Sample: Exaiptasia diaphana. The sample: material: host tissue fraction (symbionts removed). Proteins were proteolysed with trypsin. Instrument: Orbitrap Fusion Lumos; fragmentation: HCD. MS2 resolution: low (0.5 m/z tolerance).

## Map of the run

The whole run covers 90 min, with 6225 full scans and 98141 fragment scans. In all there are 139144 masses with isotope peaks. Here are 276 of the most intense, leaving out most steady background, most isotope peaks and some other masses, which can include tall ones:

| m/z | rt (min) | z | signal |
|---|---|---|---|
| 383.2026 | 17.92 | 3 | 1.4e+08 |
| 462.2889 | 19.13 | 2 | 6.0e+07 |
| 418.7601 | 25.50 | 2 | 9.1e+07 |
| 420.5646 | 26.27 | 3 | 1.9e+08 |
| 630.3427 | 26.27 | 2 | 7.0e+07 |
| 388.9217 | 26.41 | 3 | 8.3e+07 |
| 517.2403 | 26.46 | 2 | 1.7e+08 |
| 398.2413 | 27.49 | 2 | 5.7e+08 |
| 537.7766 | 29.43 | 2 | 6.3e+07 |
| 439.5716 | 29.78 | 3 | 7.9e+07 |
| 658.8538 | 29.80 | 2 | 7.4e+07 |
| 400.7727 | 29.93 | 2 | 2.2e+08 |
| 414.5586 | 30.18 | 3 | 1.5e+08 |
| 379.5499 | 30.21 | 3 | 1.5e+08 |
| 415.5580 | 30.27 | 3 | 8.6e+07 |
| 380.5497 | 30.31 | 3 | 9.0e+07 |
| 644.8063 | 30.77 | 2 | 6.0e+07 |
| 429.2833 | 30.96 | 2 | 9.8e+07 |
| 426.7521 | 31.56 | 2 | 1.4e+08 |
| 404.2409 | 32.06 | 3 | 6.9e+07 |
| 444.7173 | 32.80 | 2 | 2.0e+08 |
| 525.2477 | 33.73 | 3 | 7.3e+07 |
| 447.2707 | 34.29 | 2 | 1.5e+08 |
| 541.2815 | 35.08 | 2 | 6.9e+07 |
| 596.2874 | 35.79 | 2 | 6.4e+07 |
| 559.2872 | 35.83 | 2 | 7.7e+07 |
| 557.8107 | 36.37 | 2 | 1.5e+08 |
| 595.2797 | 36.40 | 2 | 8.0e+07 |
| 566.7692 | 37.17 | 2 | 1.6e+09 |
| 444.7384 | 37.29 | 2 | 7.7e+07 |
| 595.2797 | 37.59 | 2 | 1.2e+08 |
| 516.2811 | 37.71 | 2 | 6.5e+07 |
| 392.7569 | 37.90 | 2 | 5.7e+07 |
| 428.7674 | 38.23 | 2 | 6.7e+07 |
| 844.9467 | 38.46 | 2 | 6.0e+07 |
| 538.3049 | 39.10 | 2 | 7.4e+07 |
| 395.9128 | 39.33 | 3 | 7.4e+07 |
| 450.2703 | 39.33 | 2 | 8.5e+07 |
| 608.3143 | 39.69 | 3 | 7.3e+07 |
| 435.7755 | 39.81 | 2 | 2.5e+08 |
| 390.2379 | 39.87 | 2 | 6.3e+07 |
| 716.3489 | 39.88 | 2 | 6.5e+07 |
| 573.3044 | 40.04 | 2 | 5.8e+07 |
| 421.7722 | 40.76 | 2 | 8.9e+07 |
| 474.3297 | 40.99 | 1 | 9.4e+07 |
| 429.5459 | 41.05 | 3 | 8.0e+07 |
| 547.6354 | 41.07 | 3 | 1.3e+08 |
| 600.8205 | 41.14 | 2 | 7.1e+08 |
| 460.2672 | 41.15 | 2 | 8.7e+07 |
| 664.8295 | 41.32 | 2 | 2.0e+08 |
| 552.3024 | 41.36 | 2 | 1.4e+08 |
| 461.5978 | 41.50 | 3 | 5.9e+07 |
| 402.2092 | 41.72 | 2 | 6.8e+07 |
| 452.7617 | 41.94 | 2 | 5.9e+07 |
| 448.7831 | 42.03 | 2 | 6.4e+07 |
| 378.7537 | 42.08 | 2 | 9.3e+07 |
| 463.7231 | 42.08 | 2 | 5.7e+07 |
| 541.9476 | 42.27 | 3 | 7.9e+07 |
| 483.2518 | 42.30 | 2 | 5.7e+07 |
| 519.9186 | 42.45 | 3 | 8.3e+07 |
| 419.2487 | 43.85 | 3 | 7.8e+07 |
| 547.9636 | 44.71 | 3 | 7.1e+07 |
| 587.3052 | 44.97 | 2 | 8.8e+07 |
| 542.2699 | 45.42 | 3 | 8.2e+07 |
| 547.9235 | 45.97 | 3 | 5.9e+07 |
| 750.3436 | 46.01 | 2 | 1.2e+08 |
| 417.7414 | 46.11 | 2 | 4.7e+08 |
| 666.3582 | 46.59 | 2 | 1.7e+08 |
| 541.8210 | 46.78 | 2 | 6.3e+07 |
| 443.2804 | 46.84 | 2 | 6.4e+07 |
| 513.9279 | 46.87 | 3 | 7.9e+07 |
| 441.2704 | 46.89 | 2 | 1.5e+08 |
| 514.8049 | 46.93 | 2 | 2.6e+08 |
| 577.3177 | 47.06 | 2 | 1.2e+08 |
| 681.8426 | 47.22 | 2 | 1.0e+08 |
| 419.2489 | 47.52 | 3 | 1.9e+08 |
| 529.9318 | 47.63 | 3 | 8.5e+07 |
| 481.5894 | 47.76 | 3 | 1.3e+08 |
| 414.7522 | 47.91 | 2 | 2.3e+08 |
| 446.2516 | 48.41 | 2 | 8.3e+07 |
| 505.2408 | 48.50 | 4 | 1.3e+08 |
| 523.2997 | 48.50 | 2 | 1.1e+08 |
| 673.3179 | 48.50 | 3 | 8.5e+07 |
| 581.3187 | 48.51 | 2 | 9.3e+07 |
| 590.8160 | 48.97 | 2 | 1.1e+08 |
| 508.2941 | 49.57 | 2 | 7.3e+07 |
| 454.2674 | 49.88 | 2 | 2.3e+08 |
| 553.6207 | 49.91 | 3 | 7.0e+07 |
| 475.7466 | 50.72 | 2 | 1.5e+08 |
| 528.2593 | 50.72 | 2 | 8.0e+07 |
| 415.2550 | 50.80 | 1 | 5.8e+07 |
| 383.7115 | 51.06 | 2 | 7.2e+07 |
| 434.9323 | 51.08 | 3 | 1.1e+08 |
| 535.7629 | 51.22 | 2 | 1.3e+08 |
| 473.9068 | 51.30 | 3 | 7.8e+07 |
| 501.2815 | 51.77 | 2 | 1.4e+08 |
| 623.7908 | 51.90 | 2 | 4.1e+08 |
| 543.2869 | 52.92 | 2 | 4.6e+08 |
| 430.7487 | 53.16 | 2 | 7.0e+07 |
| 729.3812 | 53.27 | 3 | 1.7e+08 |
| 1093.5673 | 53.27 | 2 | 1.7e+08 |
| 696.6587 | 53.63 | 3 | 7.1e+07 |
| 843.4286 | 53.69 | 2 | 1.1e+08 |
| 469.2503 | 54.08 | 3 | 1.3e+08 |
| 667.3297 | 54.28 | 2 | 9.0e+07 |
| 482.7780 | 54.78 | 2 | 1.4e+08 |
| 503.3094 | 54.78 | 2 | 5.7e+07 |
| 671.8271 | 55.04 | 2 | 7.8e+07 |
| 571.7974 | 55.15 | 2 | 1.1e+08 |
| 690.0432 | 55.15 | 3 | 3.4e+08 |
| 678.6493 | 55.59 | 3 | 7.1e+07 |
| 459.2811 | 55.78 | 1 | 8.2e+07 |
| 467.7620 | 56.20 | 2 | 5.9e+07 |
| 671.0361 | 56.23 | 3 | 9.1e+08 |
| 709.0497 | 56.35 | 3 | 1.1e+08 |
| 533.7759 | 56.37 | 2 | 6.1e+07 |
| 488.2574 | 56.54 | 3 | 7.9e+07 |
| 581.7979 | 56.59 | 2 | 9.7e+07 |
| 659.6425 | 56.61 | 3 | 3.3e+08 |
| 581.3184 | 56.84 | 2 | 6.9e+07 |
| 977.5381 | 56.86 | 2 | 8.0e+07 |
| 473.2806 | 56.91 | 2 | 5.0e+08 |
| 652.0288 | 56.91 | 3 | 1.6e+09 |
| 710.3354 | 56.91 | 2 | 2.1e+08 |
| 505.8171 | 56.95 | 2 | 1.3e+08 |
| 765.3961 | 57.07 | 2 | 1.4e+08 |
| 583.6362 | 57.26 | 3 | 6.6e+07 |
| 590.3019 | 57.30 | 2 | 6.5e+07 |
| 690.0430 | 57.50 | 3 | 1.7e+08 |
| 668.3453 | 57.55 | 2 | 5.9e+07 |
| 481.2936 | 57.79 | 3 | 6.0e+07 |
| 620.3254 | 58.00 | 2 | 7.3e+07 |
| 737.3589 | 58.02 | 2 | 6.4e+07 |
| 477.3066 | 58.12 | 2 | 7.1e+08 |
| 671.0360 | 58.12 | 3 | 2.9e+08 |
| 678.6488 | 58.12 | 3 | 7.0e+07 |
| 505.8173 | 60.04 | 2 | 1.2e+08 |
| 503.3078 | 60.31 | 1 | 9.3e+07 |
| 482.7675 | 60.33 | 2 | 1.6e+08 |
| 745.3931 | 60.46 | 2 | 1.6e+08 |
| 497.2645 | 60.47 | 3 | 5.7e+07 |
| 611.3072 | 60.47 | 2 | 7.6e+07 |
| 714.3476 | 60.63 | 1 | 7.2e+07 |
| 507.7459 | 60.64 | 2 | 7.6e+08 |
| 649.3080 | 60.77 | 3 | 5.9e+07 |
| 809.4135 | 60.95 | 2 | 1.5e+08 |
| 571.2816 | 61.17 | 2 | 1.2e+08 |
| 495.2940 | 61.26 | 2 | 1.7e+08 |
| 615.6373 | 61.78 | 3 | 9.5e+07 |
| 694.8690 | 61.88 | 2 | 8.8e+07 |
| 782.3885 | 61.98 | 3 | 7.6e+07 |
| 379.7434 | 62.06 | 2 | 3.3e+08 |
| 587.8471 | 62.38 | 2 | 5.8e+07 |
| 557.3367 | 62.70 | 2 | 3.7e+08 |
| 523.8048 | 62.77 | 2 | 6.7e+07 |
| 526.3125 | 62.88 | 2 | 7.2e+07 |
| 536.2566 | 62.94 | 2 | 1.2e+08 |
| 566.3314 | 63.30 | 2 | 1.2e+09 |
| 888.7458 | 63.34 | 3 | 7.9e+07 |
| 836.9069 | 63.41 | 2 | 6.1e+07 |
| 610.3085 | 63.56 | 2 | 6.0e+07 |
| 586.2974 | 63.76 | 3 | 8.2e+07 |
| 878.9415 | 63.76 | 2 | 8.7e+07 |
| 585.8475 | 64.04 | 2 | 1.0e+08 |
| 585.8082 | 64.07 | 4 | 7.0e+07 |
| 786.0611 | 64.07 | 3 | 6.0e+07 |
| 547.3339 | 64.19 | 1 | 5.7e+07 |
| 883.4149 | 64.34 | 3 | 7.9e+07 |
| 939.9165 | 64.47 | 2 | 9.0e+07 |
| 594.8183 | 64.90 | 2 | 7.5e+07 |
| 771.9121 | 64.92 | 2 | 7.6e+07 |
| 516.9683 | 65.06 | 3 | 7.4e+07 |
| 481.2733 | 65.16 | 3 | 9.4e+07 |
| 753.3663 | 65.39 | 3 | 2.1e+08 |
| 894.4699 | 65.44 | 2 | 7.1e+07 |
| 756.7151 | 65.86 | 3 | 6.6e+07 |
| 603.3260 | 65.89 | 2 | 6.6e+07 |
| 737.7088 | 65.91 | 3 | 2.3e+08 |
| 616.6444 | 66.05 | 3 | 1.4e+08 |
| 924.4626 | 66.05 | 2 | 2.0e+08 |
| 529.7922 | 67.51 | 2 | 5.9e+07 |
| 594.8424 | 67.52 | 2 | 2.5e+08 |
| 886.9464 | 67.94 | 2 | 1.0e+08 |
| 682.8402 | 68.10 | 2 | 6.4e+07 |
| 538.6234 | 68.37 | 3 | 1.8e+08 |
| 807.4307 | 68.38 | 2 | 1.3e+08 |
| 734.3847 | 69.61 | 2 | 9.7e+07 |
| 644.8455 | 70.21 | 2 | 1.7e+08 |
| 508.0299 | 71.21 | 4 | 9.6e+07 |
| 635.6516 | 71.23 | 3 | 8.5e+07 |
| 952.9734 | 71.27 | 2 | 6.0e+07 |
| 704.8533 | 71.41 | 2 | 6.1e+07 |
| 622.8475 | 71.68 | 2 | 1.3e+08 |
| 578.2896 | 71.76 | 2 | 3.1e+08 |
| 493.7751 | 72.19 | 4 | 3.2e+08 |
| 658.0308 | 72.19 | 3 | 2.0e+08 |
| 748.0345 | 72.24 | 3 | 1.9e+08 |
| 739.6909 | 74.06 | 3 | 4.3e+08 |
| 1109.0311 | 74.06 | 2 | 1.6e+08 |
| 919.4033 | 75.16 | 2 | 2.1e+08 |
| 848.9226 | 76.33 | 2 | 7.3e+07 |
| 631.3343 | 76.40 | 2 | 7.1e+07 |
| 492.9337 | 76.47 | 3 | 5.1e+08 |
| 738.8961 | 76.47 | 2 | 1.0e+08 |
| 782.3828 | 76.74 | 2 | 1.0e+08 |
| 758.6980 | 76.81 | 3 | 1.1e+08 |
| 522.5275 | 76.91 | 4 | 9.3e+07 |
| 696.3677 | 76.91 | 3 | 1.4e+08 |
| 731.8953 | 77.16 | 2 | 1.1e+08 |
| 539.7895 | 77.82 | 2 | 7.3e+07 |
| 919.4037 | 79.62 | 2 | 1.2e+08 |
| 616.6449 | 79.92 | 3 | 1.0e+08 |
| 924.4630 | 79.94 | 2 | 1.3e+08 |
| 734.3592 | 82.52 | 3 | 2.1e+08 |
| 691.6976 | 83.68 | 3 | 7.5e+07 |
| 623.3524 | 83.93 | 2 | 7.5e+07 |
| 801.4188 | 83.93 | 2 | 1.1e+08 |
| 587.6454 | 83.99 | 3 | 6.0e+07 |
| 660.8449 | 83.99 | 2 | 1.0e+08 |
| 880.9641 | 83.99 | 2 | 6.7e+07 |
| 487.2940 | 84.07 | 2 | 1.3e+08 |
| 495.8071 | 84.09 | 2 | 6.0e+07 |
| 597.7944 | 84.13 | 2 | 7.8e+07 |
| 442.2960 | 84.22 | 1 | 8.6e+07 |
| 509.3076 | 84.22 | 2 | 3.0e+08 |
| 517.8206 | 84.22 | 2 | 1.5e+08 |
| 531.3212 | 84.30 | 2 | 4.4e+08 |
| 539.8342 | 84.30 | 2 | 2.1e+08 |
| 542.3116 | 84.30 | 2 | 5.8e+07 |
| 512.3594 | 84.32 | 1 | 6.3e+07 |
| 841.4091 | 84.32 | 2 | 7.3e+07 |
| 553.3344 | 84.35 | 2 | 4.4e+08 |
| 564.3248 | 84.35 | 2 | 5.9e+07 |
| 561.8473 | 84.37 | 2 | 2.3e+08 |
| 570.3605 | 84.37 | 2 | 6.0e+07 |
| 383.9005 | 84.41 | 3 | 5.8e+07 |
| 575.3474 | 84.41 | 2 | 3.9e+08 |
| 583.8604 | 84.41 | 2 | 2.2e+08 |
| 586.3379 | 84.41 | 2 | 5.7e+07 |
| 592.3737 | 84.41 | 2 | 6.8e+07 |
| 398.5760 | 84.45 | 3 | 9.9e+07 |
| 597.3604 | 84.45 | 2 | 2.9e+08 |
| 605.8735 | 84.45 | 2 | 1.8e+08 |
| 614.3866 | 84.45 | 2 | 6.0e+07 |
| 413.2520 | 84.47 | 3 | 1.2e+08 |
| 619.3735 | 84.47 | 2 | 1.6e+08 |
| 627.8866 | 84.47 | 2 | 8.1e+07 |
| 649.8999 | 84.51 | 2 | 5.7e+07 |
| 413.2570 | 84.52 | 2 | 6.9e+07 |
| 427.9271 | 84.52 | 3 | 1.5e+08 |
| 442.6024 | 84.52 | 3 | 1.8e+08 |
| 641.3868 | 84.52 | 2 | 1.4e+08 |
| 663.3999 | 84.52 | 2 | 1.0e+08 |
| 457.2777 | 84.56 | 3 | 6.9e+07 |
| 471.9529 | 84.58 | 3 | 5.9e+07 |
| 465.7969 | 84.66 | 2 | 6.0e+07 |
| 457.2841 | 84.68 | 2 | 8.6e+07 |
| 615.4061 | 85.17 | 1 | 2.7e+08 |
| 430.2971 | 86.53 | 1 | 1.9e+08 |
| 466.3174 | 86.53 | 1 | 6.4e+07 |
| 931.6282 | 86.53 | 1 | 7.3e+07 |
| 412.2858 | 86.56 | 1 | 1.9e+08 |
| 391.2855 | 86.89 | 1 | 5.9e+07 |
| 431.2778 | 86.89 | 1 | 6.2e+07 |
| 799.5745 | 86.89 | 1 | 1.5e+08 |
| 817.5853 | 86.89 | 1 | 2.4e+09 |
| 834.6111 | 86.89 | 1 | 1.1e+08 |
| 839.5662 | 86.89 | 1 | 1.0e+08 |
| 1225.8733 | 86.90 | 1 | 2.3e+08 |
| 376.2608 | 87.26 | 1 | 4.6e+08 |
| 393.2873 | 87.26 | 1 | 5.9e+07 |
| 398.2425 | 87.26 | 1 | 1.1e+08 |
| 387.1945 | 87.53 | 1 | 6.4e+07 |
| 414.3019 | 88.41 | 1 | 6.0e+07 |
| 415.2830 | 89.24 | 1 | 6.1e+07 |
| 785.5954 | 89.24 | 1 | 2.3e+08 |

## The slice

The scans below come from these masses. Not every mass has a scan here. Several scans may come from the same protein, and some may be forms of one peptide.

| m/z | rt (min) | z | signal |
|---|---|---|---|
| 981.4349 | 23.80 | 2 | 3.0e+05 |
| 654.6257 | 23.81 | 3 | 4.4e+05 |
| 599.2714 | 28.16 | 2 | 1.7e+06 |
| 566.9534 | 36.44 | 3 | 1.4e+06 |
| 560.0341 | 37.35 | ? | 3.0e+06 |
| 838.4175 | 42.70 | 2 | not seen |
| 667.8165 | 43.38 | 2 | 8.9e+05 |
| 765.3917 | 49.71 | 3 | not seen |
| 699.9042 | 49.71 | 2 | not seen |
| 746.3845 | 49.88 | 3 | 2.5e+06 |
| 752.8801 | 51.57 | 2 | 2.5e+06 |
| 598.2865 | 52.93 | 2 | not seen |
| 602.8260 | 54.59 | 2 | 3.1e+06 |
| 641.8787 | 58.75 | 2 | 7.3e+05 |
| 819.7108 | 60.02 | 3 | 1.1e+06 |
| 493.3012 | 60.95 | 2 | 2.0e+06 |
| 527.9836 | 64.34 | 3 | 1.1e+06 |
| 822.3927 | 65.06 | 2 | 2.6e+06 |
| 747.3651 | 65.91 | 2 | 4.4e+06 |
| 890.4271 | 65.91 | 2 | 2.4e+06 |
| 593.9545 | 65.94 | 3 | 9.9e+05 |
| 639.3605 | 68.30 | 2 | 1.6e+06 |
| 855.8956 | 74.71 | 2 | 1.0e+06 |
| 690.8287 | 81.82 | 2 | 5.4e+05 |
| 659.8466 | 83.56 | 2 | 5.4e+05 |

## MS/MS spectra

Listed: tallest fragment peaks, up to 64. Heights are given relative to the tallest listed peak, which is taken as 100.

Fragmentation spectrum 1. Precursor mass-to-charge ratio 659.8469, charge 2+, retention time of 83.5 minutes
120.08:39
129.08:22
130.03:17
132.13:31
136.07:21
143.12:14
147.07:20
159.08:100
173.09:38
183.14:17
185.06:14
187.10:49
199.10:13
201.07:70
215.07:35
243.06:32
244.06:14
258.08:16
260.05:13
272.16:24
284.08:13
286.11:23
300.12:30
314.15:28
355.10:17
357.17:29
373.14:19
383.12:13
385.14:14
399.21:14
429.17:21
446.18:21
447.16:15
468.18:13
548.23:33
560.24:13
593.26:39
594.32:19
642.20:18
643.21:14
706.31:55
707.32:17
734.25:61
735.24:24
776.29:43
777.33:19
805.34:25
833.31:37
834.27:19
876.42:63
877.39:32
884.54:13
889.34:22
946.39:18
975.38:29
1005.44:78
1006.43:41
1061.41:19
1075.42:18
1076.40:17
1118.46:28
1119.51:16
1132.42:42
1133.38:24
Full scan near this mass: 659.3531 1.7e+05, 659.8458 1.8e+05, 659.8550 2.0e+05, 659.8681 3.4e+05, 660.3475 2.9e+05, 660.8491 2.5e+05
Plausible peptides: {"SVADLVWGC[Carbamidomethyl]LAK": 0.99}
Protein: Menin (A0A913XBH8)
Annotation:
m/z 147.07: y1
m/z 548.23: y5
m/z 734.25: y6
m/z 833.31: y7
m/z 946.39: y8
m/z 1061.41: y9
m/z 1132.42: y10
m/z 187.10: b2
m/z 258.08: b3
m/z 373.14: b4
m/z 129.08: y1-H2O
m/z 201.07: y2-NH3
m/z 314.15: y3-NH3
m/z 355.10: b4-H2O
m/z 468.18: b5-H2O
m/z 735.24: y6 isotope
m/z 834.27: y7 isotope
m/z 1133.38: y10 isotope

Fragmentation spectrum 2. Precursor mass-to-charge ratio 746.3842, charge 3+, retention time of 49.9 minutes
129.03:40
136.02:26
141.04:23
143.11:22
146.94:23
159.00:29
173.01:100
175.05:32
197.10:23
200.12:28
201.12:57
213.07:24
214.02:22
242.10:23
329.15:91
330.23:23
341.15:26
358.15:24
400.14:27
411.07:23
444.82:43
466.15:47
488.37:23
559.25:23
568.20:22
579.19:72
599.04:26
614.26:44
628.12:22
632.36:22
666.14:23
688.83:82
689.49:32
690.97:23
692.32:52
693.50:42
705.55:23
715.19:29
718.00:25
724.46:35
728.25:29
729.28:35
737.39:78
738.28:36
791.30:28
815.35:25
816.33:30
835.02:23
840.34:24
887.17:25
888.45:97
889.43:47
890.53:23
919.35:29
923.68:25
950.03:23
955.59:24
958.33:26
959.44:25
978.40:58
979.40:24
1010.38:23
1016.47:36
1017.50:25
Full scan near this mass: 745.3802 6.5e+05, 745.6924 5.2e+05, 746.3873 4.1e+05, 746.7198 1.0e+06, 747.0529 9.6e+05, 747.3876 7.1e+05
Plausible peptides: {"SLQASAM[Oxidation]AQTDTGAPVIIHPGR": 0.99}
Protein: Parathion hydrolase-related protein (A0A913XMS1)
Annotation:
m/z 175.05: y1
m/z 466.15: y4
m/z 579.19: y5
m/z 692.32: y6
m/z 791.30: y7
m/z 888.45: y8
m/z 1016.47: y10
m/z 559.25: y11^2
m/z 840.34: y16^2
m/z 919.35: y18^2
m/z 201.12: b2
m/z 400.14: b4
m/z 173.01: a2
m/z 329.15: y3 or b3
m/z 889.43: y8 isotope
m/z 1017.50: y10 isotope

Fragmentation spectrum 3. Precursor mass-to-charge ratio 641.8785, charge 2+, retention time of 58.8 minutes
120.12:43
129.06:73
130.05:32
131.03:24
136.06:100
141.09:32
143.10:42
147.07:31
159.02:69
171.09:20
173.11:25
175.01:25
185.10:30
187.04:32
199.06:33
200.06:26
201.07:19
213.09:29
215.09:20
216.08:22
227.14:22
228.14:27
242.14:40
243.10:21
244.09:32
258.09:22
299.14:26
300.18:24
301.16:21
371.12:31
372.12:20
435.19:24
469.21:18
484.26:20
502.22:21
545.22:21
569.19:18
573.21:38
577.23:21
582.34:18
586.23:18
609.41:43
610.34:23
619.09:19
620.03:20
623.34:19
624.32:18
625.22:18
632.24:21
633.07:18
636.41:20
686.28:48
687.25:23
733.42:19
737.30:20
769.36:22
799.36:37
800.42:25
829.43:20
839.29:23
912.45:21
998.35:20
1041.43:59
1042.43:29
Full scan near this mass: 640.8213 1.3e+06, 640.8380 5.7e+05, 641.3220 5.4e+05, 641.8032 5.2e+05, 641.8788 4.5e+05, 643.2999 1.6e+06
Plausible peptides: {"IQELLLAAQAGR": 0.95}
Protein: Arf-GAP domain-containing protein (A0A913WTF6)
Annotation:
m/z 175.01: y1
m/z 502.22: y5
m/z 573.21: y6
m/z 686.28: y7
m/z 799.36: y8
m/z 912.45: y9
m/z 1041.43: y10
m/z 242.14: b2
m/z 371.12: b3
m/z 484.26: b4
m/z 569.19: a5
m/z 687.25: y7 isotope
m/z 1042.43: y10 isotope

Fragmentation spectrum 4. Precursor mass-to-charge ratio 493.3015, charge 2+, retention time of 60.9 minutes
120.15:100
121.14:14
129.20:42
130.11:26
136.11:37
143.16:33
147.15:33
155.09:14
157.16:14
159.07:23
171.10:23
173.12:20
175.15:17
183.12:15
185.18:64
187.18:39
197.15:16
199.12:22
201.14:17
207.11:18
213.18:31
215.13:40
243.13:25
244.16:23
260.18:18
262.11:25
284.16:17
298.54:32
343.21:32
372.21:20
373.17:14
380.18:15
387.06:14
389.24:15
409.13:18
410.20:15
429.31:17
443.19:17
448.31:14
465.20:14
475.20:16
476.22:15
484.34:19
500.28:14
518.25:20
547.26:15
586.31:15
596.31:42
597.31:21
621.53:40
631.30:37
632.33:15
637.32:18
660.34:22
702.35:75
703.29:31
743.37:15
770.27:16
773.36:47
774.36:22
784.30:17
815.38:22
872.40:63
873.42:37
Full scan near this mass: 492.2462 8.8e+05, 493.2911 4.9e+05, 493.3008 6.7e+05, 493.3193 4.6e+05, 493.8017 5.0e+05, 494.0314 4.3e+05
Plausible peptides: {"LGIAIEELK": 0.99}
Protein: K Homology domain-containing protein (A0A913XTU7)
Annotation:
m/z 147.15: y1
m/z 260.18: y2
m/z 389.24: y3
m/z 518.25: y4
m/z 631.30: y5
m/z 702.35: y6
m/z 815.38: y7
m/z 872.40: y8
m/z 171.10: b2
m/z 284.16: b3
m/z 243.13: y2-NH3
m/z 372.21: y3-NH3
m/z 500.28: y4-H2O
m/z 143.16: a2
m/z 484.34: precursor-H2O^2
m/z 632.33: y5 isotope
m/z 703.29: y6 isotope
m/z 873.42: y8 isotope

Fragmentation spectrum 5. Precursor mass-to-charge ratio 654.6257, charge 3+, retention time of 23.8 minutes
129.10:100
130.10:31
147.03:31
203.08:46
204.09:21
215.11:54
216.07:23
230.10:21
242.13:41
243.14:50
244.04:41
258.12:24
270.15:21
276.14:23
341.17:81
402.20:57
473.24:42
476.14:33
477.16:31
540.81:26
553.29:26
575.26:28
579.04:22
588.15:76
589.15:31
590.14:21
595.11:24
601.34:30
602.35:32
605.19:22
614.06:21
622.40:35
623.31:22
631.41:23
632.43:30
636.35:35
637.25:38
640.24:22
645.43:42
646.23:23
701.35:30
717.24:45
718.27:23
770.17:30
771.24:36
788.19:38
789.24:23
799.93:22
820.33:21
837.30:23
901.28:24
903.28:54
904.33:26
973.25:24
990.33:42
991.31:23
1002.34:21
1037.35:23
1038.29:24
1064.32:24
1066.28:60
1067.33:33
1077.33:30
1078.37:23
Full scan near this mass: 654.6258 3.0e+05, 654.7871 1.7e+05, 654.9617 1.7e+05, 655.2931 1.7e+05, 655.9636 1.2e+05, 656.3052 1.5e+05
Plausible peptides: {"[Acetyl]-AEKDTNSPSSGEEDAPASK": 0.99}
Protein: b(0,+)-type amino acid transporter 1 (A0A913WU34)
Annotation:
m/z 147.03: y1
m/z 402.20: y4
m/z 473.24: y5
m/z 717.24: y7
m/z 903.28: y9
m/z 990.33: y10
m/z 1077.33: y11
m/z 631.41: y13^2
m/z 243.14: b2
m/z 701.35: b6
m/z 788.19: b7
m/z 771.24: b7-NH3
m/z 820.33: b16-H2O^2
m/z 215.11: a2
m/z 588.15: y6 or y12^2
m/z 718.27: y7 isotope
m/z 789.24: b7 isotope
m/z 904.33: y9 isotope
m/z 991.31: y10 isotope
m/z 1078.37: y11 isotope

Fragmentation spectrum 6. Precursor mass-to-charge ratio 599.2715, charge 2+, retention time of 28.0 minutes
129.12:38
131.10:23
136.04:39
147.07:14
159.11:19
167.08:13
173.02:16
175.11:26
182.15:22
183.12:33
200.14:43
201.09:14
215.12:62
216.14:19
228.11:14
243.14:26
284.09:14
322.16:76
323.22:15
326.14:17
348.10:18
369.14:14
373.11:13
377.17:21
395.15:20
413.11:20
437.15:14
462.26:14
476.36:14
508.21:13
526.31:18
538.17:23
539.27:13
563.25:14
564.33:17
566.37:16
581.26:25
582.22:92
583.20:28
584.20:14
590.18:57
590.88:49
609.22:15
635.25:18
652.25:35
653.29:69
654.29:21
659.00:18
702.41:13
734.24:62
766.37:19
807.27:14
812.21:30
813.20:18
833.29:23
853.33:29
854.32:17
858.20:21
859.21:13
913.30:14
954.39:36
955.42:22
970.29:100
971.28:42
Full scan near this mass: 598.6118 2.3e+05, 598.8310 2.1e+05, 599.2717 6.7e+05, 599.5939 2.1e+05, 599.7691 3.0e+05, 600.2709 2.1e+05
Plausible peptides: {"QVGTC[Carbamidomethyl]NTDFR": 0.99}
Protein: Uncharacterized protein (A0A913Y3T8)
Annotation:
m/z 175.11: y1
m/z 322.16: y2
m/z 437.15: y3
m/z 538.17: y4
m/z 652.25: y5
m/z 812.21: y6
m/z 913.30: y7
m/z 970.29: y8
m/z 228.11: b2
m/z 635.25: y5-NH3
m/z 369.14: b4-NH3
m/z 858.20: b8-H2O
m/z 200.14: a2
m/z 590.18: precursor-H2O^2
m/z 813.20: y6 isotope
m/z 859.21: b8-H2O isotope
m/z 971.28: y8 isotope

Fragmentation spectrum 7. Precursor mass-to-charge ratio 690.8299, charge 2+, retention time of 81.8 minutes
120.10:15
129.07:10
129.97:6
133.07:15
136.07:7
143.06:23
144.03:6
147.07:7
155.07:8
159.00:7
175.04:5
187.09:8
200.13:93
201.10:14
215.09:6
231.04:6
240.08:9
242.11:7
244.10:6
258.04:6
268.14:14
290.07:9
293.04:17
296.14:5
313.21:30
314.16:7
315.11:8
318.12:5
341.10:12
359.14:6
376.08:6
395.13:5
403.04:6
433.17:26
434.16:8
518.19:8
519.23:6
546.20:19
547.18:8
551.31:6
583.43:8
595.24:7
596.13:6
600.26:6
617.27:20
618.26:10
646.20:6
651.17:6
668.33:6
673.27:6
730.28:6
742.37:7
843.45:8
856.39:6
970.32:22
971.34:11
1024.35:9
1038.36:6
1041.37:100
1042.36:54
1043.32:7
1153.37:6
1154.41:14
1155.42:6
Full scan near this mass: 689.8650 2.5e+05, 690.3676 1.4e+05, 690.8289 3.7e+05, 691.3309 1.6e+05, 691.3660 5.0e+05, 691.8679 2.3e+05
Plausible peptides: {"[Carbamidomethyl]-LFDIALTEQC[Carbamidomethyl]N": 0.40}
Protein: b(0,+)-type amino acid transporter 1 (A0A913WU34), if the peptide is right
Annotation:
m/z 133.07: y1
m/z 293.04: y2
m/z 651.17: y5
m/z 318.12: b2
m/z 433.17: b3
m/z 546.20: b4
m/z 617.27: b5
m/z 730.28: b6
m/z 403.04: y3-H2O
m/z 143.06: a1
m/z 290.07: a2
m/z 518.19: a4
m/z 120.10: imm F
m/z 434.16: b3 isotope
m/z 547.18: b4 isotope
m/z 618.26: b5 isotope

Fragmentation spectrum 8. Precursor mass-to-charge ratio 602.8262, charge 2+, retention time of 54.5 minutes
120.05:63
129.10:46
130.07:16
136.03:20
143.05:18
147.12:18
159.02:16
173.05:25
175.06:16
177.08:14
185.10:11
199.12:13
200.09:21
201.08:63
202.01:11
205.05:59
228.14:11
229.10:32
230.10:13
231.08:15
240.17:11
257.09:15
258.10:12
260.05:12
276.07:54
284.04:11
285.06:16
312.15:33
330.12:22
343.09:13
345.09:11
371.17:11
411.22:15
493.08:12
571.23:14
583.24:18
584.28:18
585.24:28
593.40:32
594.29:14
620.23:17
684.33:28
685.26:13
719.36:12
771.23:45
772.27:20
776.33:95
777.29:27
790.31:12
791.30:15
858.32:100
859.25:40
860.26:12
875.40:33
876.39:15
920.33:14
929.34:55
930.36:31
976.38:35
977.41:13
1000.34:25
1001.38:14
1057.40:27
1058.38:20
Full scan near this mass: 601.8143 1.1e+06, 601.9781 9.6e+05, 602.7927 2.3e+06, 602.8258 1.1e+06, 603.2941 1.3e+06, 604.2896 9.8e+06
Plausible peptides: {"DLTVGVDSTGIK": 0.99}
Protein: Parathion hydrolase-related protein (A0A913XMS1)
Annotation:
m/z 147.12: y1
m/z 260.05: y2
m/z 620.23: y6
m/z 719.36: y7
m/z 776.33: y8
m/z 875.40: y9
m/z 976.38: y10
m/z 229.10: b2
m/z 330.12: b3
m/z 585.24: b6
m/z 129.10: y1-H2O
m/z 312.15: b3-H2O
m/z 411.22: b4-H2O
m/z 201.08: a2
m/z 777.29: y8 isotope
m/z 876.39: y9 isotope
m/z 977.41: y10 isotope

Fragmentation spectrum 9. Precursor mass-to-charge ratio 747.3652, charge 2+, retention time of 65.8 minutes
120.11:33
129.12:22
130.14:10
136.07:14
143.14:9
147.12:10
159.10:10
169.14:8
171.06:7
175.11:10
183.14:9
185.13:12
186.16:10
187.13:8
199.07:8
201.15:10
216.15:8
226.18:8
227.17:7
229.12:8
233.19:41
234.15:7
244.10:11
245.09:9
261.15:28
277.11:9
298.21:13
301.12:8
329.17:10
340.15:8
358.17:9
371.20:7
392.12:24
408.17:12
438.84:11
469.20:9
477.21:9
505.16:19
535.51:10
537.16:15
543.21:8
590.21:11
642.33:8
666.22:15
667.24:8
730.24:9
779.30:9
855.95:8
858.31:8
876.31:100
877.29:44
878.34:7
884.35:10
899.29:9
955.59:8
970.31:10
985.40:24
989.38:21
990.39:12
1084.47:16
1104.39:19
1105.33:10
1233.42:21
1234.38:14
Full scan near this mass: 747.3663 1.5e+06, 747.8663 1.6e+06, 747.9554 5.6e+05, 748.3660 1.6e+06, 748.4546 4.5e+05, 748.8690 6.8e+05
Plausible peptides: {"IFEDLPIEEC[Carbamidomethyl]TK": 0.99}
Protein: MACPF domain-containing protein (A0A913YFY8)
Annotation:
m/z 147.12: y1
m/z 408.17: y3
m/z 537.16: y4
m/z 666.22: y5
m/z 779.30: y6
m/z 876.31: y7
m/z 438.84: y7^2
m/z 989.38: y8
m/z 1104.39: y9
m/z 1233.42: y10
m/z 261.15: b2
m/z 505.16: b4
m/z 129.12: y1-H2O
m/z 858.31: y7-H2O
m/z 233.19: a2
m/z 477.21: a4
m/z 590.21: a5
m/z 120.11: imm F
m/z 667.24: y5 isotope
m/z 877.29: y7 isotope
m/z 990.39: y8 isotope
m/z 1105.33: y9 isotope
m/z 1234.38: y10 isotope

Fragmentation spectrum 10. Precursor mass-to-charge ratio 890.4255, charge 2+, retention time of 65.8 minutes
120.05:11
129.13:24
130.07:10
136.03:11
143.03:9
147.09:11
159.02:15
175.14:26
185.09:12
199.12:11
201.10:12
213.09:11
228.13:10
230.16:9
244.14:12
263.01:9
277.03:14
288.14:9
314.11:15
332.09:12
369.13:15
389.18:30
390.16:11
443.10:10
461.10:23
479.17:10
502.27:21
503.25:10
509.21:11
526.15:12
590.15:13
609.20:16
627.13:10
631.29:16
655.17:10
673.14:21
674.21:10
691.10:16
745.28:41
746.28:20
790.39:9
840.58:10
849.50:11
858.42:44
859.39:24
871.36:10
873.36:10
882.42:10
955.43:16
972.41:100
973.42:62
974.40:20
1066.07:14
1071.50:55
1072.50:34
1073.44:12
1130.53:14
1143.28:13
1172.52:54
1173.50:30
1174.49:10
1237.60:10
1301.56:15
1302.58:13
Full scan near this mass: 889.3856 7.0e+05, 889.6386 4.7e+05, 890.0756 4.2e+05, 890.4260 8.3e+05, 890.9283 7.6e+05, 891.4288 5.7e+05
Plausible peptides: {"ESDM[Oxidation]ETVNLNEITLR": 0.99}
Protein: Parathion hydrolase-related protein (A0A913XMS1)
Annotation:
m/z 175.14: y1
m/z 288.14: y2
m/z 389.18: y3
m/z 502.27: y4
m/z 631.29: y5
m/z 745.28: y6
m/z 858.42: y7
m/z 972.41: y8
m/z 1071.50: y9
m/z 1172.52: y10
m/z 1301.56: y11
m/z 332.09: b3
m/z 479.17: b4
m/z 955.43: y8-NH3
m/z 314.11: b3-H2O
m/z 461.10: b4-H2O
m/z 590.15: b5-H2O
m/z 691.10: b6-H2O
m/z 390.16: y3 isotope
m/z 746.28: y6 isotope
m/z 859.39: y7 isotope
m/z 973.42: y8 isotope
m/z 1072.50: y9 isotope
m/z 1173.50: y10 isotope
m/z 1302.58: y11 isotope

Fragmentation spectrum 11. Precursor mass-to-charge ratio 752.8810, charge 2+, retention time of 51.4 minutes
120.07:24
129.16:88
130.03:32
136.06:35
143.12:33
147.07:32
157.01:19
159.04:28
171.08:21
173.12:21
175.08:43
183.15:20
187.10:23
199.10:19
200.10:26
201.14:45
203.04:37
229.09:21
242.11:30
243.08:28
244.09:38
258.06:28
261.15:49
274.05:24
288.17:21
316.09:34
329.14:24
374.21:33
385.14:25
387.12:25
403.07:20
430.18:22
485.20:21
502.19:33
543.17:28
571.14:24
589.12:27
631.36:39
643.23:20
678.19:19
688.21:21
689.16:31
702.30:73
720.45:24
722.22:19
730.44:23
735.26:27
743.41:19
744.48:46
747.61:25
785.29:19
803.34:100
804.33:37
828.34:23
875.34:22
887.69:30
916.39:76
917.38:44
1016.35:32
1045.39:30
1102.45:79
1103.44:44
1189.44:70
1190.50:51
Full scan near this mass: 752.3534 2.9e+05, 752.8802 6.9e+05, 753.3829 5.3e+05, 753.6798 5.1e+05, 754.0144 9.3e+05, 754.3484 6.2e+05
Plausible peptides: {"SDLSGELTAEQINK": 0.99}
Protein: MACPF domain-containing protein (A0A913YFY8)
Annotation:
m/z 147.07: y1
m/z 261.15: y2
m/z 374.21: y3
m/z 502.19: y4
m/z 631.36: y5
m/z 803.34: y7
m/z 916.39: y8
m/z 1045.39: y9
m/z 1102.45: y10
m/z 1189.44: y11
m/z 203.04: b2
m/z 316.09: b3
m/z 403.07: b4
m/z 589.12: b6
m/z 485.20: y4-NH3
m/z 385.14: b4-H2O
m/z 571.14: b6-H2O
m/z 785.29: b8-H2O
m/z 175.08: a2
m/z 288.17: a3
m/z 702.30: y6 or b7
m/z 804.33: y7 isotope
m/z 917.38: y8 isotope
m/z 1103.44: y10 isotope
m/z 1190.50: y11 isotope

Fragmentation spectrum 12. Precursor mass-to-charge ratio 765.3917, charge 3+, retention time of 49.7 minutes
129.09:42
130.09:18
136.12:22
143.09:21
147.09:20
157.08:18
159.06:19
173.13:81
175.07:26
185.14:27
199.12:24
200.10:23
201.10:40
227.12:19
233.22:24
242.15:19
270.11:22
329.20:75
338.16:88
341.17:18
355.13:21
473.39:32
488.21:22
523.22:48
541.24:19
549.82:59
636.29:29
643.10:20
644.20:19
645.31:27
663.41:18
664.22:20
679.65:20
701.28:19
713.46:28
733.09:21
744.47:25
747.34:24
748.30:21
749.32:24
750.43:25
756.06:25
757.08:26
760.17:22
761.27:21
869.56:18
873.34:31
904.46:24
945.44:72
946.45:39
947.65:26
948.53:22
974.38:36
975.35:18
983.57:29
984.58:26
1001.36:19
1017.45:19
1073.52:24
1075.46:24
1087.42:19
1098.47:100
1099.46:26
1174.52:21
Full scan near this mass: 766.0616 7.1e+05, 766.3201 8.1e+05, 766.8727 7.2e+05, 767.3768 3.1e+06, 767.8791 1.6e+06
Relative to scan 2, this peptide measures about 57.02 Da heavier. Shared peaks include scan 2's b2 and y1. Shifted by that mass: that scan's y4 to 523.22, y5 to 636.29, y6 to 749.32, y8 to 945.44, y10 to 1073.52.
Plausible peptides: {"SLQASAM[Oxidation]AQTDTGAPVIIH[Carbamidomethyl]PGR": 0.70}
Protein: Parathion hydrolase-related protein (A0A913XMS1), if the peptide is right
Annotation:
m/z 175.07: y1
m/z 523.22: y4
m/z 636.29: y5
m/z 749.32: y6
m/z 945.44: y8
m/z 473.39: y8^2
m/z 1073.52: y10
m/z 1174.52: y11
m/z 645.31: y12^2
m/z 760.17: y14^2
m/z 201.10: b2
m/z 157.08: y1-H2O
m/z 541.24: b6-NH3
m/z 173.13: a2
m/z 329.20: y3 or b3
m/z 904.46: b9 or y17^2
m/z 974.38: b19-H2O^2 or y19-H2O^2
m/z 983.57: y19^2 or b19^2
m/z 946.45: y8 isotope

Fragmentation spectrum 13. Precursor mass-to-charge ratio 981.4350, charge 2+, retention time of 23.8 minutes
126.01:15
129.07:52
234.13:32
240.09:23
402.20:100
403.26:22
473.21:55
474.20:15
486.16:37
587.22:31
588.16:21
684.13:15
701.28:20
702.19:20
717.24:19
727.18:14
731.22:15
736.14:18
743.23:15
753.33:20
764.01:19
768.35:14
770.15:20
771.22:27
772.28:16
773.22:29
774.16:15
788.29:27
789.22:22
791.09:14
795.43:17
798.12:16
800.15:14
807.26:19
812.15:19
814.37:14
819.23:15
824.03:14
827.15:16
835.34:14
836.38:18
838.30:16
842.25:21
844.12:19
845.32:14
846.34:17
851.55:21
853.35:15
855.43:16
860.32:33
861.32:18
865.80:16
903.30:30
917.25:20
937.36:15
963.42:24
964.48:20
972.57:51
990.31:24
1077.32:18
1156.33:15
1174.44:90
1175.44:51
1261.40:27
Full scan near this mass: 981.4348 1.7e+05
Same neutral mass as scan 5, in a different charge state and at about the same time. Recurring here: that scan's b6, b7, y4, y5, y7, y9, y10 and y11.
Plausible peptides: {"[Acetyl]-AEKDTNSPSSGEEDAPASK": 0.99}
Protein: b(0,+)-type amino acid transporter 1 (A0A913WU34)
Annotation:
m/z 234.13: y2
m/z 402.20: y4
m/z 473.21: y5
m/z 717.24: y7
m/z 846.34: y8
m/z 903.30: y9
m/z 990.31: y10
m/z 1077.32: y11
m/z 1174.44: y12
m/z 1261.40: y13
m/z 860.32: y17^2
m/z 486.16: b4
m/z 587.22: b5
m/z 701.28: b6
m/z 788.29: b7
m/z 129.07: y1-H2O
m/z 684.13: b6-NH3
m/z 771.22: b7-NH3
m/z 972.57: precursor-H2O^2
m/z 403.26: y4 isotope
m/z 474.20: y5 isotope
m/z 772.28: b7-NH3 isotope
m/z 1175.44: y12 isotope

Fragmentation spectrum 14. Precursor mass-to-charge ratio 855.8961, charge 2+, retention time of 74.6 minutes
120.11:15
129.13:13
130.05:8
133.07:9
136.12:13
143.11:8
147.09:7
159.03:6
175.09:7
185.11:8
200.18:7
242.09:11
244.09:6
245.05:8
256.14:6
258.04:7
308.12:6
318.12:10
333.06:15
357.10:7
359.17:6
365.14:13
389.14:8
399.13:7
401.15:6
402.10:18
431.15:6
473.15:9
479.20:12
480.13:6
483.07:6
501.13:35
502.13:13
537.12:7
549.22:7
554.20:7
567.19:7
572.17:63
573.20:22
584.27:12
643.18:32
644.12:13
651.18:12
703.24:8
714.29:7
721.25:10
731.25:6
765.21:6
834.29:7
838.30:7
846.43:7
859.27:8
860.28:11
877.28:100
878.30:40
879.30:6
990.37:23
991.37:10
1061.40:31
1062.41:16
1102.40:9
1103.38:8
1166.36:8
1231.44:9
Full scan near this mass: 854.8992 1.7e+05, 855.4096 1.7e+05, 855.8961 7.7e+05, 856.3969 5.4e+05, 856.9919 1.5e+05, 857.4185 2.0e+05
Plausible peptides: {"GDC[Carbamidomethyl]FGIAIPEGDNAFK": 0.99}
Protein: Peroxidase (A0A913WVB7)
Annotation:
m/z 147.09: y1
m/z 365.14: y3
m/z 479.20: y4
m/z 651.18: y6
m/z 877.28: y8
m/z 990.37: y9
m/z 1061.40: y10
m/z 1231.44: y12
m/z 333.06: b3
m/z 537.12: b5
m/z 721.25: b7
m/z 834.29: b8
m/z 859.27: y8-H2O
m/z 860.28: y8-NH3
m/z 703.24: b7-H2O
m/z 120.11: imm F
m/z 878.30: y8 isotope
m/z 991.37: y9 isotope
m/z 1062.41: y10 isotope

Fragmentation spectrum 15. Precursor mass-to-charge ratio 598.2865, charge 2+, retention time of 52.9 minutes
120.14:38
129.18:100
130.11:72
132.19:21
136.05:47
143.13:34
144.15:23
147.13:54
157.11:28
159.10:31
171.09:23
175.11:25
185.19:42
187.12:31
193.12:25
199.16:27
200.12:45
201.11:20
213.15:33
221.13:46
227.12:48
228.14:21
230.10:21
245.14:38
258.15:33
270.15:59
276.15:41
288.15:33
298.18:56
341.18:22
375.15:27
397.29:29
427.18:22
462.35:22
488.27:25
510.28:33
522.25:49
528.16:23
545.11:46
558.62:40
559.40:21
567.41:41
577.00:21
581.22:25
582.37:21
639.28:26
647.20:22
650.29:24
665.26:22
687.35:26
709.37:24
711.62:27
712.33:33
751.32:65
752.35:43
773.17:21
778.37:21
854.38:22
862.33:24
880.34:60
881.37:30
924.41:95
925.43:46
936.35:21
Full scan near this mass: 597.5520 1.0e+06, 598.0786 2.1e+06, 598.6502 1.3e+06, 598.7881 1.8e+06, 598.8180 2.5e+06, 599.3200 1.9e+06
Plausible peptides: {"EWETQFVEK": 0.99}
Protein: Cytochrome b5 heme-binding domain-containing protein (A0A913Y338)
Annotation:
m/z 147.13: y1
m/z 276.15: y2
m/z 375.15: y3
m/z 522.25: y4
m/z 650.29: y5
m/z 751.32: y6
m/z 880.34: y7
m/z 298.18: b2-H2O
m/z 427.18: b3-H2O
m/z 528.16: b4-H2O
m/z 288.15: a2
m/z 120.14: imm F
m/z 159.10: imm W
m/z 881.37: y7 isotope

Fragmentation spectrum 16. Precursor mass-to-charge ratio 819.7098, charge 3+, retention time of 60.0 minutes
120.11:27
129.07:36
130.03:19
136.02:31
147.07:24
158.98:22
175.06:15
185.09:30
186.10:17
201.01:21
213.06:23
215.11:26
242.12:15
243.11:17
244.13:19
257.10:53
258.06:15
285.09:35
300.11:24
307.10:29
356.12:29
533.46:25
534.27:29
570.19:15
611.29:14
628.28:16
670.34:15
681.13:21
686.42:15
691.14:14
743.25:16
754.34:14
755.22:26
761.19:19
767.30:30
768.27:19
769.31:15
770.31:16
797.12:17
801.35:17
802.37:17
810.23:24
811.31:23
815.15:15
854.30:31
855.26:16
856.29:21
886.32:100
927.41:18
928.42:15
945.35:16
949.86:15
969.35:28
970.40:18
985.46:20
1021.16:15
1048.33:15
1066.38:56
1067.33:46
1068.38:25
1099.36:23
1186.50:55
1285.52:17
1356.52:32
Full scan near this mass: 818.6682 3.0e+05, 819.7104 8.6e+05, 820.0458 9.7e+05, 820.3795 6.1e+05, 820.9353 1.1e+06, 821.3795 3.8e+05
Plausible peptides: {"ELQKFDLAEDSDPDSPTYVC[Carbamidomethyl]K": 0.99}
Protein: MACPF domain-containing protein (A0A913YFY8)
Annotation:
m/z 147.07: y1
m/z 307.10: y2
m/z 285.09: y4^2
m/z 670.34: y5
m/z 767.30: y6
m/z 854.30: y7
m/z 969.35: y8
m/z 1066.38: y9
m/z 243.11: b2
m/z 761.19: b6
m/z 129.07: y1-H2O
m/z 628.28: b5-H2O
m/z 743.25: b6-H2O
m/z 856.29: b7-H2O
m/z 927.41: b8-H2O
m/z 215.11: a2
m/z 945.35: b8 or b17^2
m/z 120.11: imm F
m/z 136.02: imm Y
m/z 768.27: y6 isotope
m/z 855.26: y7 isotope
m/z 970.40: y8 isotope
m/z 1067.33: y9 isotope

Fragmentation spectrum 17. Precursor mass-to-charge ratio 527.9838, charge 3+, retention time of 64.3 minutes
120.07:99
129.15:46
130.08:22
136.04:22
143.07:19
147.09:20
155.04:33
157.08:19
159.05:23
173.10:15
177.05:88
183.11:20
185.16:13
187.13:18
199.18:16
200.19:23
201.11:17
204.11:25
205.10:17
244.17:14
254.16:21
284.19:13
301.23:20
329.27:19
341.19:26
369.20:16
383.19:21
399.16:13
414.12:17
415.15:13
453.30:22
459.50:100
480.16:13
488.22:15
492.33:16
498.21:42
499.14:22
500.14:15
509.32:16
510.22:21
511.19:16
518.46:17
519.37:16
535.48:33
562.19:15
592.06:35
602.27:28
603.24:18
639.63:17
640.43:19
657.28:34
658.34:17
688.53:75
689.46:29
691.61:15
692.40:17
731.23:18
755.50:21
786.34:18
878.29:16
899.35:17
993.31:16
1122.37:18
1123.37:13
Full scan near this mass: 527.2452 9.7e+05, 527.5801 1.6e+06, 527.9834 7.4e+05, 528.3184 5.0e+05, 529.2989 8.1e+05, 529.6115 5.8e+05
Plausible peptides: {"AQTVLGLIEPSKLGR": 0.99}
Protein: Parathion hydrolase-related protein (A0A913XMS1)
Annotation:
m/z 173.10: y3^2
m/z 657.28: y6
m/z 329.27: y6^2
m/z 786.34: y7
m/z 899.35: y8
m/z 535.48: y10^2
m/z 592.06: y11^2
m/z 692.40: y13^2
m/z 200.19: b2
m/z 301.23: b3
m/z 157.08: y1-H2O
m/z 640.43: y6-NH3
m/z 183.11: b2-NH3
m/z 284.19: b3-NH3
m/z 383.19: b4-NH3
m/z 658.34: y6 isotope

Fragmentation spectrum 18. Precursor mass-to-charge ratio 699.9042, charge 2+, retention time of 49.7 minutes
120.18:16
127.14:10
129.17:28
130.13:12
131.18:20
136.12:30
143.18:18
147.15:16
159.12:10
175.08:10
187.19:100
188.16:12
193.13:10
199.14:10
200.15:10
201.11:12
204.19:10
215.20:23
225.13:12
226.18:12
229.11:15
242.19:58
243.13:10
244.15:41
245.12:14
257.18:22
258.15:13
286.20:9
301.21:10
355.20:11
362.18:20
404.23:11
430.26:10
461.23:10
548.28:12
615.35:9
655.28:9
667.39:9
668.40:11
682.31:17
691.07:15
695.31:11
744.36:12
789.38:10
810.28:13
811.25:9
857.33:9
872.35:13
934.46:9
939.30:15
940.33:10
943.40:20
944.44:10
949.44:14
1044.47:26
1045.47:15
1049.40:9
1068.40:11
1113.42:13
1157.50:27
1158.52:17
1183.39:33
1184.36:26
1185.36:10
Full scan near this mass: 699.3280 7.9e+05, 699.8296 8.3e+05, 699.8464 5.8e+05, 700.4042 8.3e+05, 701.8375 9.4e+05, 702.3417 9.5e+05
Plausible peptides: {"LQLTAQSQVSVPK": 0.99}
Protein: Menin (A0A913XBH8)
Annotation:
m/z 147.15: y1
m/z 244.15: y2
m/z 430.26: y4
m/z 744.36: y7
m/z 872.35: y8
m/z 943.40: y9
m/z 1044.47: y10
m/z 1157.50: y11
m/z 242.19: b2
m/z 355.20: b3
m/z 655.28: b6
m/z 226.18: y2-H2O
m/z 225.13: b2-NH3
m/z 691.07: precursor-H2O^2
m/z 944.44: y9 isotope
m/z 1045.47: y10 isotope
m/z 1158.52: y11 isotope

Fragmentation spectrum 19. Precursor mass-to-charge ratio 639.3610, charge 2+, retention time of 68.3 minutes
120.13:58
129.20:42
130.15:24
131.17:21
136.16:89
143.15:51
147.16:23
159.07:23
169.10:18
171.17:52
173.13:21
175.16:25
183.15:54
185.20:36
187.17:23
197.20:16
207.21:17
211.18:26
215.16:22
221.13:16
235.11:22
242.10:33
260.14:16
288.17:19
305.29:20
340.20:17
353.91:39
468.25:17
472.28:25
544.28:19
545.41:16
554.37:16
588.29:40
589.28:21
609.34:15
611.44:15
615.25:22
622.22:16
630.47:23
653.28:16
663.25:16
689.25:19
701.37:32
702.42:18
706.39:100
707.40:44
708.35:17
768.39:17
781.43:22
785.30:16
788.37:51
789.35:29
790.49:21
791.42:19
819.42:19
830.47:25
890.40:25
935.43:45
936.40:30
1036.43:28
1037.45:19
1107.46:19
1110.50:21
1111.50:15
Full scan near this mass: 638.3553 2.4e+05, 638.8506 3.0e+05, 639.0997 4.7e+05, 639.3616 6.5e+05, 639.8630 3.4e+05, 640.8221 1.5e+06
Plausible peptides: {"GLATFSLGAEALK": 0.99}
Protein: Cytochrome b5 heme-binding domain-containing protein (A0A913Y338)
Annotation:
m/z 147.16: y1
m/z 260.14: y2
m/z 588.29: y6
m/z 701.37: y7
m/z 788.37: y8
m/z 935.43: y9
m/z 468.25: y9^2
m/z 1036.43: y10
m/z 1107.46: y11
m/z 554.37: y11^2
m/z 171.17: b2
m/z 242.10: b3
m/z 472.28: b5-H2O
m/z 143.15: a2
m/z 630.47: precursor-H2O^2
m/z 120.13: imm F
m/z 702.42: y7 isotope
m/z 789.35: y8 isotope
m/z 936.40: y9 isotope
m/z 1037.45: y10 isotope

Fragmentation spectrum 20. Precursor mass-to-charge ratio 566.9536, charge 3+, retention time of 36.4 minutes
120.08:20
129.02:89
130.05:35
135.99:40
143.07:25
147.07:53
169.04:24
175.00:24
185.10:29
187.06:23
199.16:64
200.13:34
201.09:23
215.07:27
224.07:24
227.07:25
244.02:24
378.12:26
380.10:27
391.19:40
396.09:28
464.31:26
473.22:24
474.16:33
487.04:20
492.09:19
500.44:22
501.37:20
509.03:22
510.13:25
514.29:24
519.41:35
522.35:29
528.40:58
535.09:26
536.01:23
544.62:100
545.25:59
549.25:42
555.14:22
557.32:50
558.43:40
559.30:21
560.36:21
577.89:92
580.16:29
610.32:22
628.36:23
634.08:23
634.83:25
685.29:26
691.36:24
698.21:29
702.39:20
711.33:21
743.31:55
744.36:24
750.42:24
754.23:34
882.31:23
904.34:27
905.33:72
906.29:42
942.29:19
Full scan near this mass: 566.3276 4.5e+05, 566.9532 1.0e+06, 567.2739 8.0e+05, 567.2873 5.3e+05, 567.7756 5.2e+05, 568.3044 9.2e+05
Plausible peptides: {"EGGSTIVENTTHGIQR": 0.99}
Protein: a variant or close relative of Parathion hydrolase-related protein (A0A913XMS1)
Annotation:
m/z 175.00: y1
m/z 473.22: y4
m/z 610.32: y5
m/z 711.33: y6
m/z 528.40: y9^2
m/z 577.89: y10^2
m/z 634.83: y11^2
m/z 685.29: y12^2
m/z 187.06: b2
m/z 244.02: b3
m/z 169.04: b2-H2O
m/z 545.25: b6 or b11^2

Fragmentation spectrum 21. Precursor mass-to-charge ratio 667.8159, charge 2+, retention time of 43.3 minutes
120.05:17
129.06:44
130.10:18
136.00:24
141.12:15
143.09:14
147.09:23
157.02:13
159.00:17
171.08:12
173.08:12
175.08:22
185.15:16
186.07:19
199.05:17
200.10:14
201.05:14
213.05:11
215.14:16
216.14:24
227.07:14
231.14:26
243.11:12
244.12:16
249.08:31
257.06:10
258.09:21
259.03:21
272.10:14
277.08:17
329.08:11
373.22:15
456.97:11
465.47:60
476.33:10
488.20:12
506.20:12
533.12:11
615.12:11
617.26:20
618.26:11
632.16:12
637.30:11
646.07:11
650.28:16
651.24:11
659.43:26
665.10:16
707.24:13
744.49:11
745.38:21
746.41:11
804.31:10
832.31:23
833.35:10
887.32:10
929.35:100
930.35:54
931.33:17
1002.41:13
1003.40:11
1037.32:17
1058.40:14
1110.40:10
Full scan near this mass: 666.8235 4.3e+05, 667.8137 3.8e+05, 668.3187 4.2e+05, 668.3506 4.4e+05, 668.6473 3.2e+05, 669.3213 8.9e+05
Plausible peptides: {"EFEPSQEDVVR": 0.99}
Protein: Arf-GAP domain-containing protein (A0A913WTF6)
Annotation:
m/z 175.08: y1
m/z 373.22: y3
m/z 488.20: y4
m/z 617.26: y5
m/z 745.38: y6
m/z 832.31: y7
m/z 929.35: y8
m/z 465.47: y8^2
m/z 1058.40: y9
m/z 277.08: b2
m/z 157.02: y1-H2O
m/z 257.06: y2-NH3
m/z 259.03: b2-H2O
m/z 249.08: a2
m/z 120.05: imm F
m/z 746.41: y6 isotope
m/z 833.35: y7 isotope
m/z 930.35: y8 isotope

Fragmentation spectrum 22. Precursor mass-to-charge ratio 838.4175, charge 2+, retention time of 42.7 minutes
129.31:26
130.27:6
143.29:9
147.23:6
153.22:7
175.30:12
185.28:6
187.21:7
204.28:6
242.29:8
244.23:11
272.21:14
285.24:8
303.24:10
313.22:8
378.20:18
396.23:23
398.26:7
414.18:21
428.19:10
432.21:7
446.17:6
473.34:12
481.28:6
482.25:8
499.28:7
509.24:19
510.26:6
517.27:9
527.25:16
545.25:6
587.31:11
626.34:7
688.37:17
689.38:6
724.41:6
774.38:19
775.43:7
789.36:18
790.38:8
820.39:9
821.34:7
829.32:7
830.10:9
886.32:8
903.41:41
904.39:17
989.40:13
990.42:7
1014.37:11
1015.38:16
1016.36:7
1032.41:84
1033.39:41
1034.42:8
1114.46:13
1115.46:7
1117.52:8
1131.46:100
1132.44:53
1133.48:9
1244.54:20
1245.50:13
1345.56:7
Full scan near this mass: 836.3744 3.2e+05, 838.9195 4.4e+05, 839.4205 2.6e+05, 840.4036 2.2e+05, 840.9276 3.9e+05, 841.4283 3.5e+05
Plausible peptides: {"EGGSTIVENTTNGIQR": 0.99}
Protein: Parathion hydrolase-related protein (A0A913XMS1)
Annotation:
m/z 175.30: y1
m/z 303.24: y2
m/z 473.34: y4
m/z 587.31: y5
m/z 688.37: y6
m/z 789.36: y7
m/z 903.41: y8
m/z 1032.41: y9
m/z 1131.46: y10
m/z 1244.54: y11
m/z 774.38: y15^2
m/z 187.21: b2
m/z 244.23: b3
m/z 432.21: b5
m/z 545.25: b6
m/z 285.24: y2-H2O
m/z 398.26: y3-H2O
m/z 886.32: y8-NH3
m/z 1014.37: y9-H2O
m/z 1015.38: y9-NH3
m/z 1114.46: y10-NH3
m/z 313.22: b4-H2O
m/z 414.18: b5-H2O
m/z 527.25: b6-H2O
m/z 626.34: b7-H2O
m/z 517.27: a6
m/z 829.32: precursor-H2O^2
m/z 689.38: y6 isotope
m/z 790.38: y7 isotope
m/z 904.39: y8 isotope
m/z 1016.36: y9-NH3 isotope
m/z 1033.39: y9 isotope
m/z 1115.46: y10-NH3 isotope
m/z 1132.44: y10 isotope
m/z 1245.50: y11 isotope

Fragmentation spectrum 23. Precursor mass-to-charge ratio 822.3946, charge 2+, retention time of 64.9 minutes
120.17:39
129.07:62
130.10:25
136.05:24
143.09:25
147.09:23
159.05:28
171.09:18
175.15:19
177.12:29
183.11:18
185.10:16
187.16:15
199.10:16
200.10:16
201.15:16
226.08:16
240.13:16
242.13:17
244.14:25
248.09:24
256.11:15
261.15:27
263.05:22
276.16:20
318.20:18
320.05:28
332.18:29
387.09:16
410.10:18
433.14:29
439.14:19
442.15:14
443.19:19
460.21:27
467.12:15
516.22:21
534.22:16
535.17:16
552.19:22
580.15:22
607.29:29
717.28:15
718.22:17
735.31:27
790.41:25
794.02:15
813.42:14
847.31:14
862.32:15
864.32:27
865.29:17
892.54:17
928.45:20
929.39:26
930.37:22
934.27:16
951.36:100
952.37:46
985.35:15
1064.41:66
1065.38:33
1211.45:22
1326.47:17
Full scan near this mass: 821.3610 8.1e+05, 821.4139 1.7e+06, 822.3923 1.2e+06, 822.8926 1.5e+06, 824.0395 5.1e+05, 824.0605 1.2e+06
Plausible peptides: {"IGM[Oxidation]DFLSEQFQANK": 0.99}
Protein: Uncharacterized protein (A0A913Y8F6)
Annotation:
m/z 147.09: y1
m/z 261.15: y2
m/z 332.18: y3
m/z 460.21: y4
m/z 607.29: y5
m/z 735.31: y6
m/z 864.32: y7
m/z 951.36: y8
m/z 1064.41: y9
m/z 1211.45: y10
m/z 1326.47: y11
m/z 171.09: b2
m/z 318.20: b3
m/z 433.14: b4
m/z 580.15: b5
m/z 129.07: y1-H2O
m/z 244.14: y2-NH3
m/z 442.15: y4-H2O
m/z 443.19: y4-NH3
m/z 717.28: y6-H2O
m/z 847.31: y7-NH3
m/z 143.09: a2
m/z 552.19: a5
m/z 813.42: precursor-H2O^2
m/z 120.17: imm F
m/z 865.29: y7 isotope
m/z 952.37: y8 isotope
m/z 1065.38: y9 isotope

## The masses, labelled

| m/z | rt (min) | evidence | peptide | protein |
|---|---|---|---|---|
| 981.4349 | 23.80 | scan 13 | [Acetyl]-AEKDTNSPSSGEEDAPASK | b(0,+)-type amino acid transporter 1 (A0A913WU34) |
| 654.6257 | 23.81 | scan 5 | [Acetyl]-AEKDTNSPSSGEEDAPASK | b(0,+)-type amino acid transporter 1 (A0A913WU34) |
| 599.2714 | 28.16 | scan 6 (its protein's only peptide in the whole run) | QVGTC[Carbamidomethyl]NTDFR | Uncharacterized protein (A0A913Y3T8) (rests on one peptide) |
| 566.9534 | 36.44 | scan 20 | EGGSTIVENTTHGIQR | a variant or close relative of Parathion hydrolase-related protein (A0A913XMS1) |
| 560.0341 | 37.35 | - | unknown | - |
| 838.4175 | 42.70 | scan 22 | EGGSTIVENTTNGIQR | Parathion hydrolase-related protein (A0A913XMS1) |
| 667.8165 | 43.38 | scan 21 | EFEPSQEDVVR | Arf-GAP domain-containing protein (A0A913WTF6) |
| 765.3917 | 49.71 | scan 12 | SLQASAM[Oxidation]AQTDTGAPVIIH[Carbamidomethyl]PGR (uncertain) | Parathion hydrolase-related protein (A0A913XMS1), if the peptide is right |
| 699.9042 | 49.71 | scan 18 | LQLTAQSQVSVPK | Menin (A0A913XBH8) |
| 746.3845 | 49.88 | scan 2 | SLQASAM[Oxidation]AQTDTGAPVIIHPGR | Parathion hydrolase-related protein (A0A913XMS1) |
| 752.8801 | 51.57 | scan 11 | SDLSGELTAEQINK | MACPF domain-containing protein (A0A913YFY8) |
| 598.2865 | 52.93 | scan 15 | EWETQFVEK | Cytochrome b5 heme-binding domain-containing protein (A0A913Y338) |
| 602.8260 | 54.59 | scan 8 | DLTVGVDSTGIK | Parathion hydrolase-related protein (A0A913XMS1) |
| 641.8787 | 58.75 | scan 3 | IQELLLAAQAGR | Arf-GAP domain-containing protein (A0A913WTF6) |
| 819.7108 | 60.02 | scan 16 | ELQKFDLAEDSDPDSPTYVC[Carbamidomethyl]K | MACPF domain-containing protein (A0A913YFY8) |
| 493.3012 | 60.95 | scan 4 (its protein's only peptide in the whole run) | LGIAIEELK | K Homology domain-containing protein (A0A913XTU7) (rests on one peptide) |
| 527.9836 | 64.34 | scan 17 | AQTVLGLIEPSKLGR | Parathion hydrolase-related protein (A0A913XMS1) |
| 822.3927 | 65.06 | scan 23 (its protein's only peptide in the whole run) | IGM[Oxidation]DFLSEQFQANK | Uncharacterized protein (A0A913Y8F6) (rests on one peptide) |
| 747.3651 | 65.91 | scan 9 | IFEDLPIEEC[Carbamidomethyl]TK | MACPF domain-containing protein (A0A913YFY8) |
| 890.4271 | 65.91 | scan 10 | ESDM[Oxidation]ETVNLNEITLR | Parathion hydrolase-related protein (A0A913XMS1) |
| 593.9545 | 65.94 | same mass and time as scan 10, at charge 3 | ESDM[Oxidation]ETVNLNEITLR | Parathion hydrolase-related protein (A0A913XMS1) |
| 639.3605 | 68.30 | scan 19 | GLATFSLGAEALK | Cytochrome b5 heme-binding domain-containing protein (A0A913Y338) |
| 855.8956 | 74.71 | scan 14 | GDC[Carbamidomethyl]FGIAIPEGDNAFK | Peroxidase (A0A913WVB7) |
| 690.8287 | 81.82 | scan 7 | [Carbamidomethyl]-LFDIALTEQC[Carbamidomethyl]N (only a guess) | b(0,+)-type amino acid transporter 1 (A0A913WU34), if the peptide is right |
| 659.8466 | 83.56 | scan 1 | SVADLVWGC[Carbamidomethyl]LAK | Menin (A0A913XBH8) |

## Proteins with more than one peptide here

- Scans 1 and 18: 2 peptides of Menin (A0A913XBH8). These scans cover residues 98-109 and 474-486 of its 538 residues.
- Scans 2, 8, 10, 17, 20 and 22: 6 peptides of Parathion hydrolase-related protein (A0A913XMS1) or of its close relatives. Scan 12 may belong here too.
- Scans 3 and 21: 2 peptides of Arf-GAP domain-containing protein (A0A913WTF6). These scans cover residues 623-633 and 642-653 of its 742 residues.
- Scans 9, 11 and 16: 3 peptides of MACPF domain-containing protein (A0A913YFY8). These scans cover residues 81-92, 294-307 and 369-389 of its 686 residues.
- Scans 15 and 19: 2 peptides of Cytochrome b5 heme-binding domain-containing protein (A0A913Y338). These scans cover residues 140-152 and 171-179 of its 213 residues.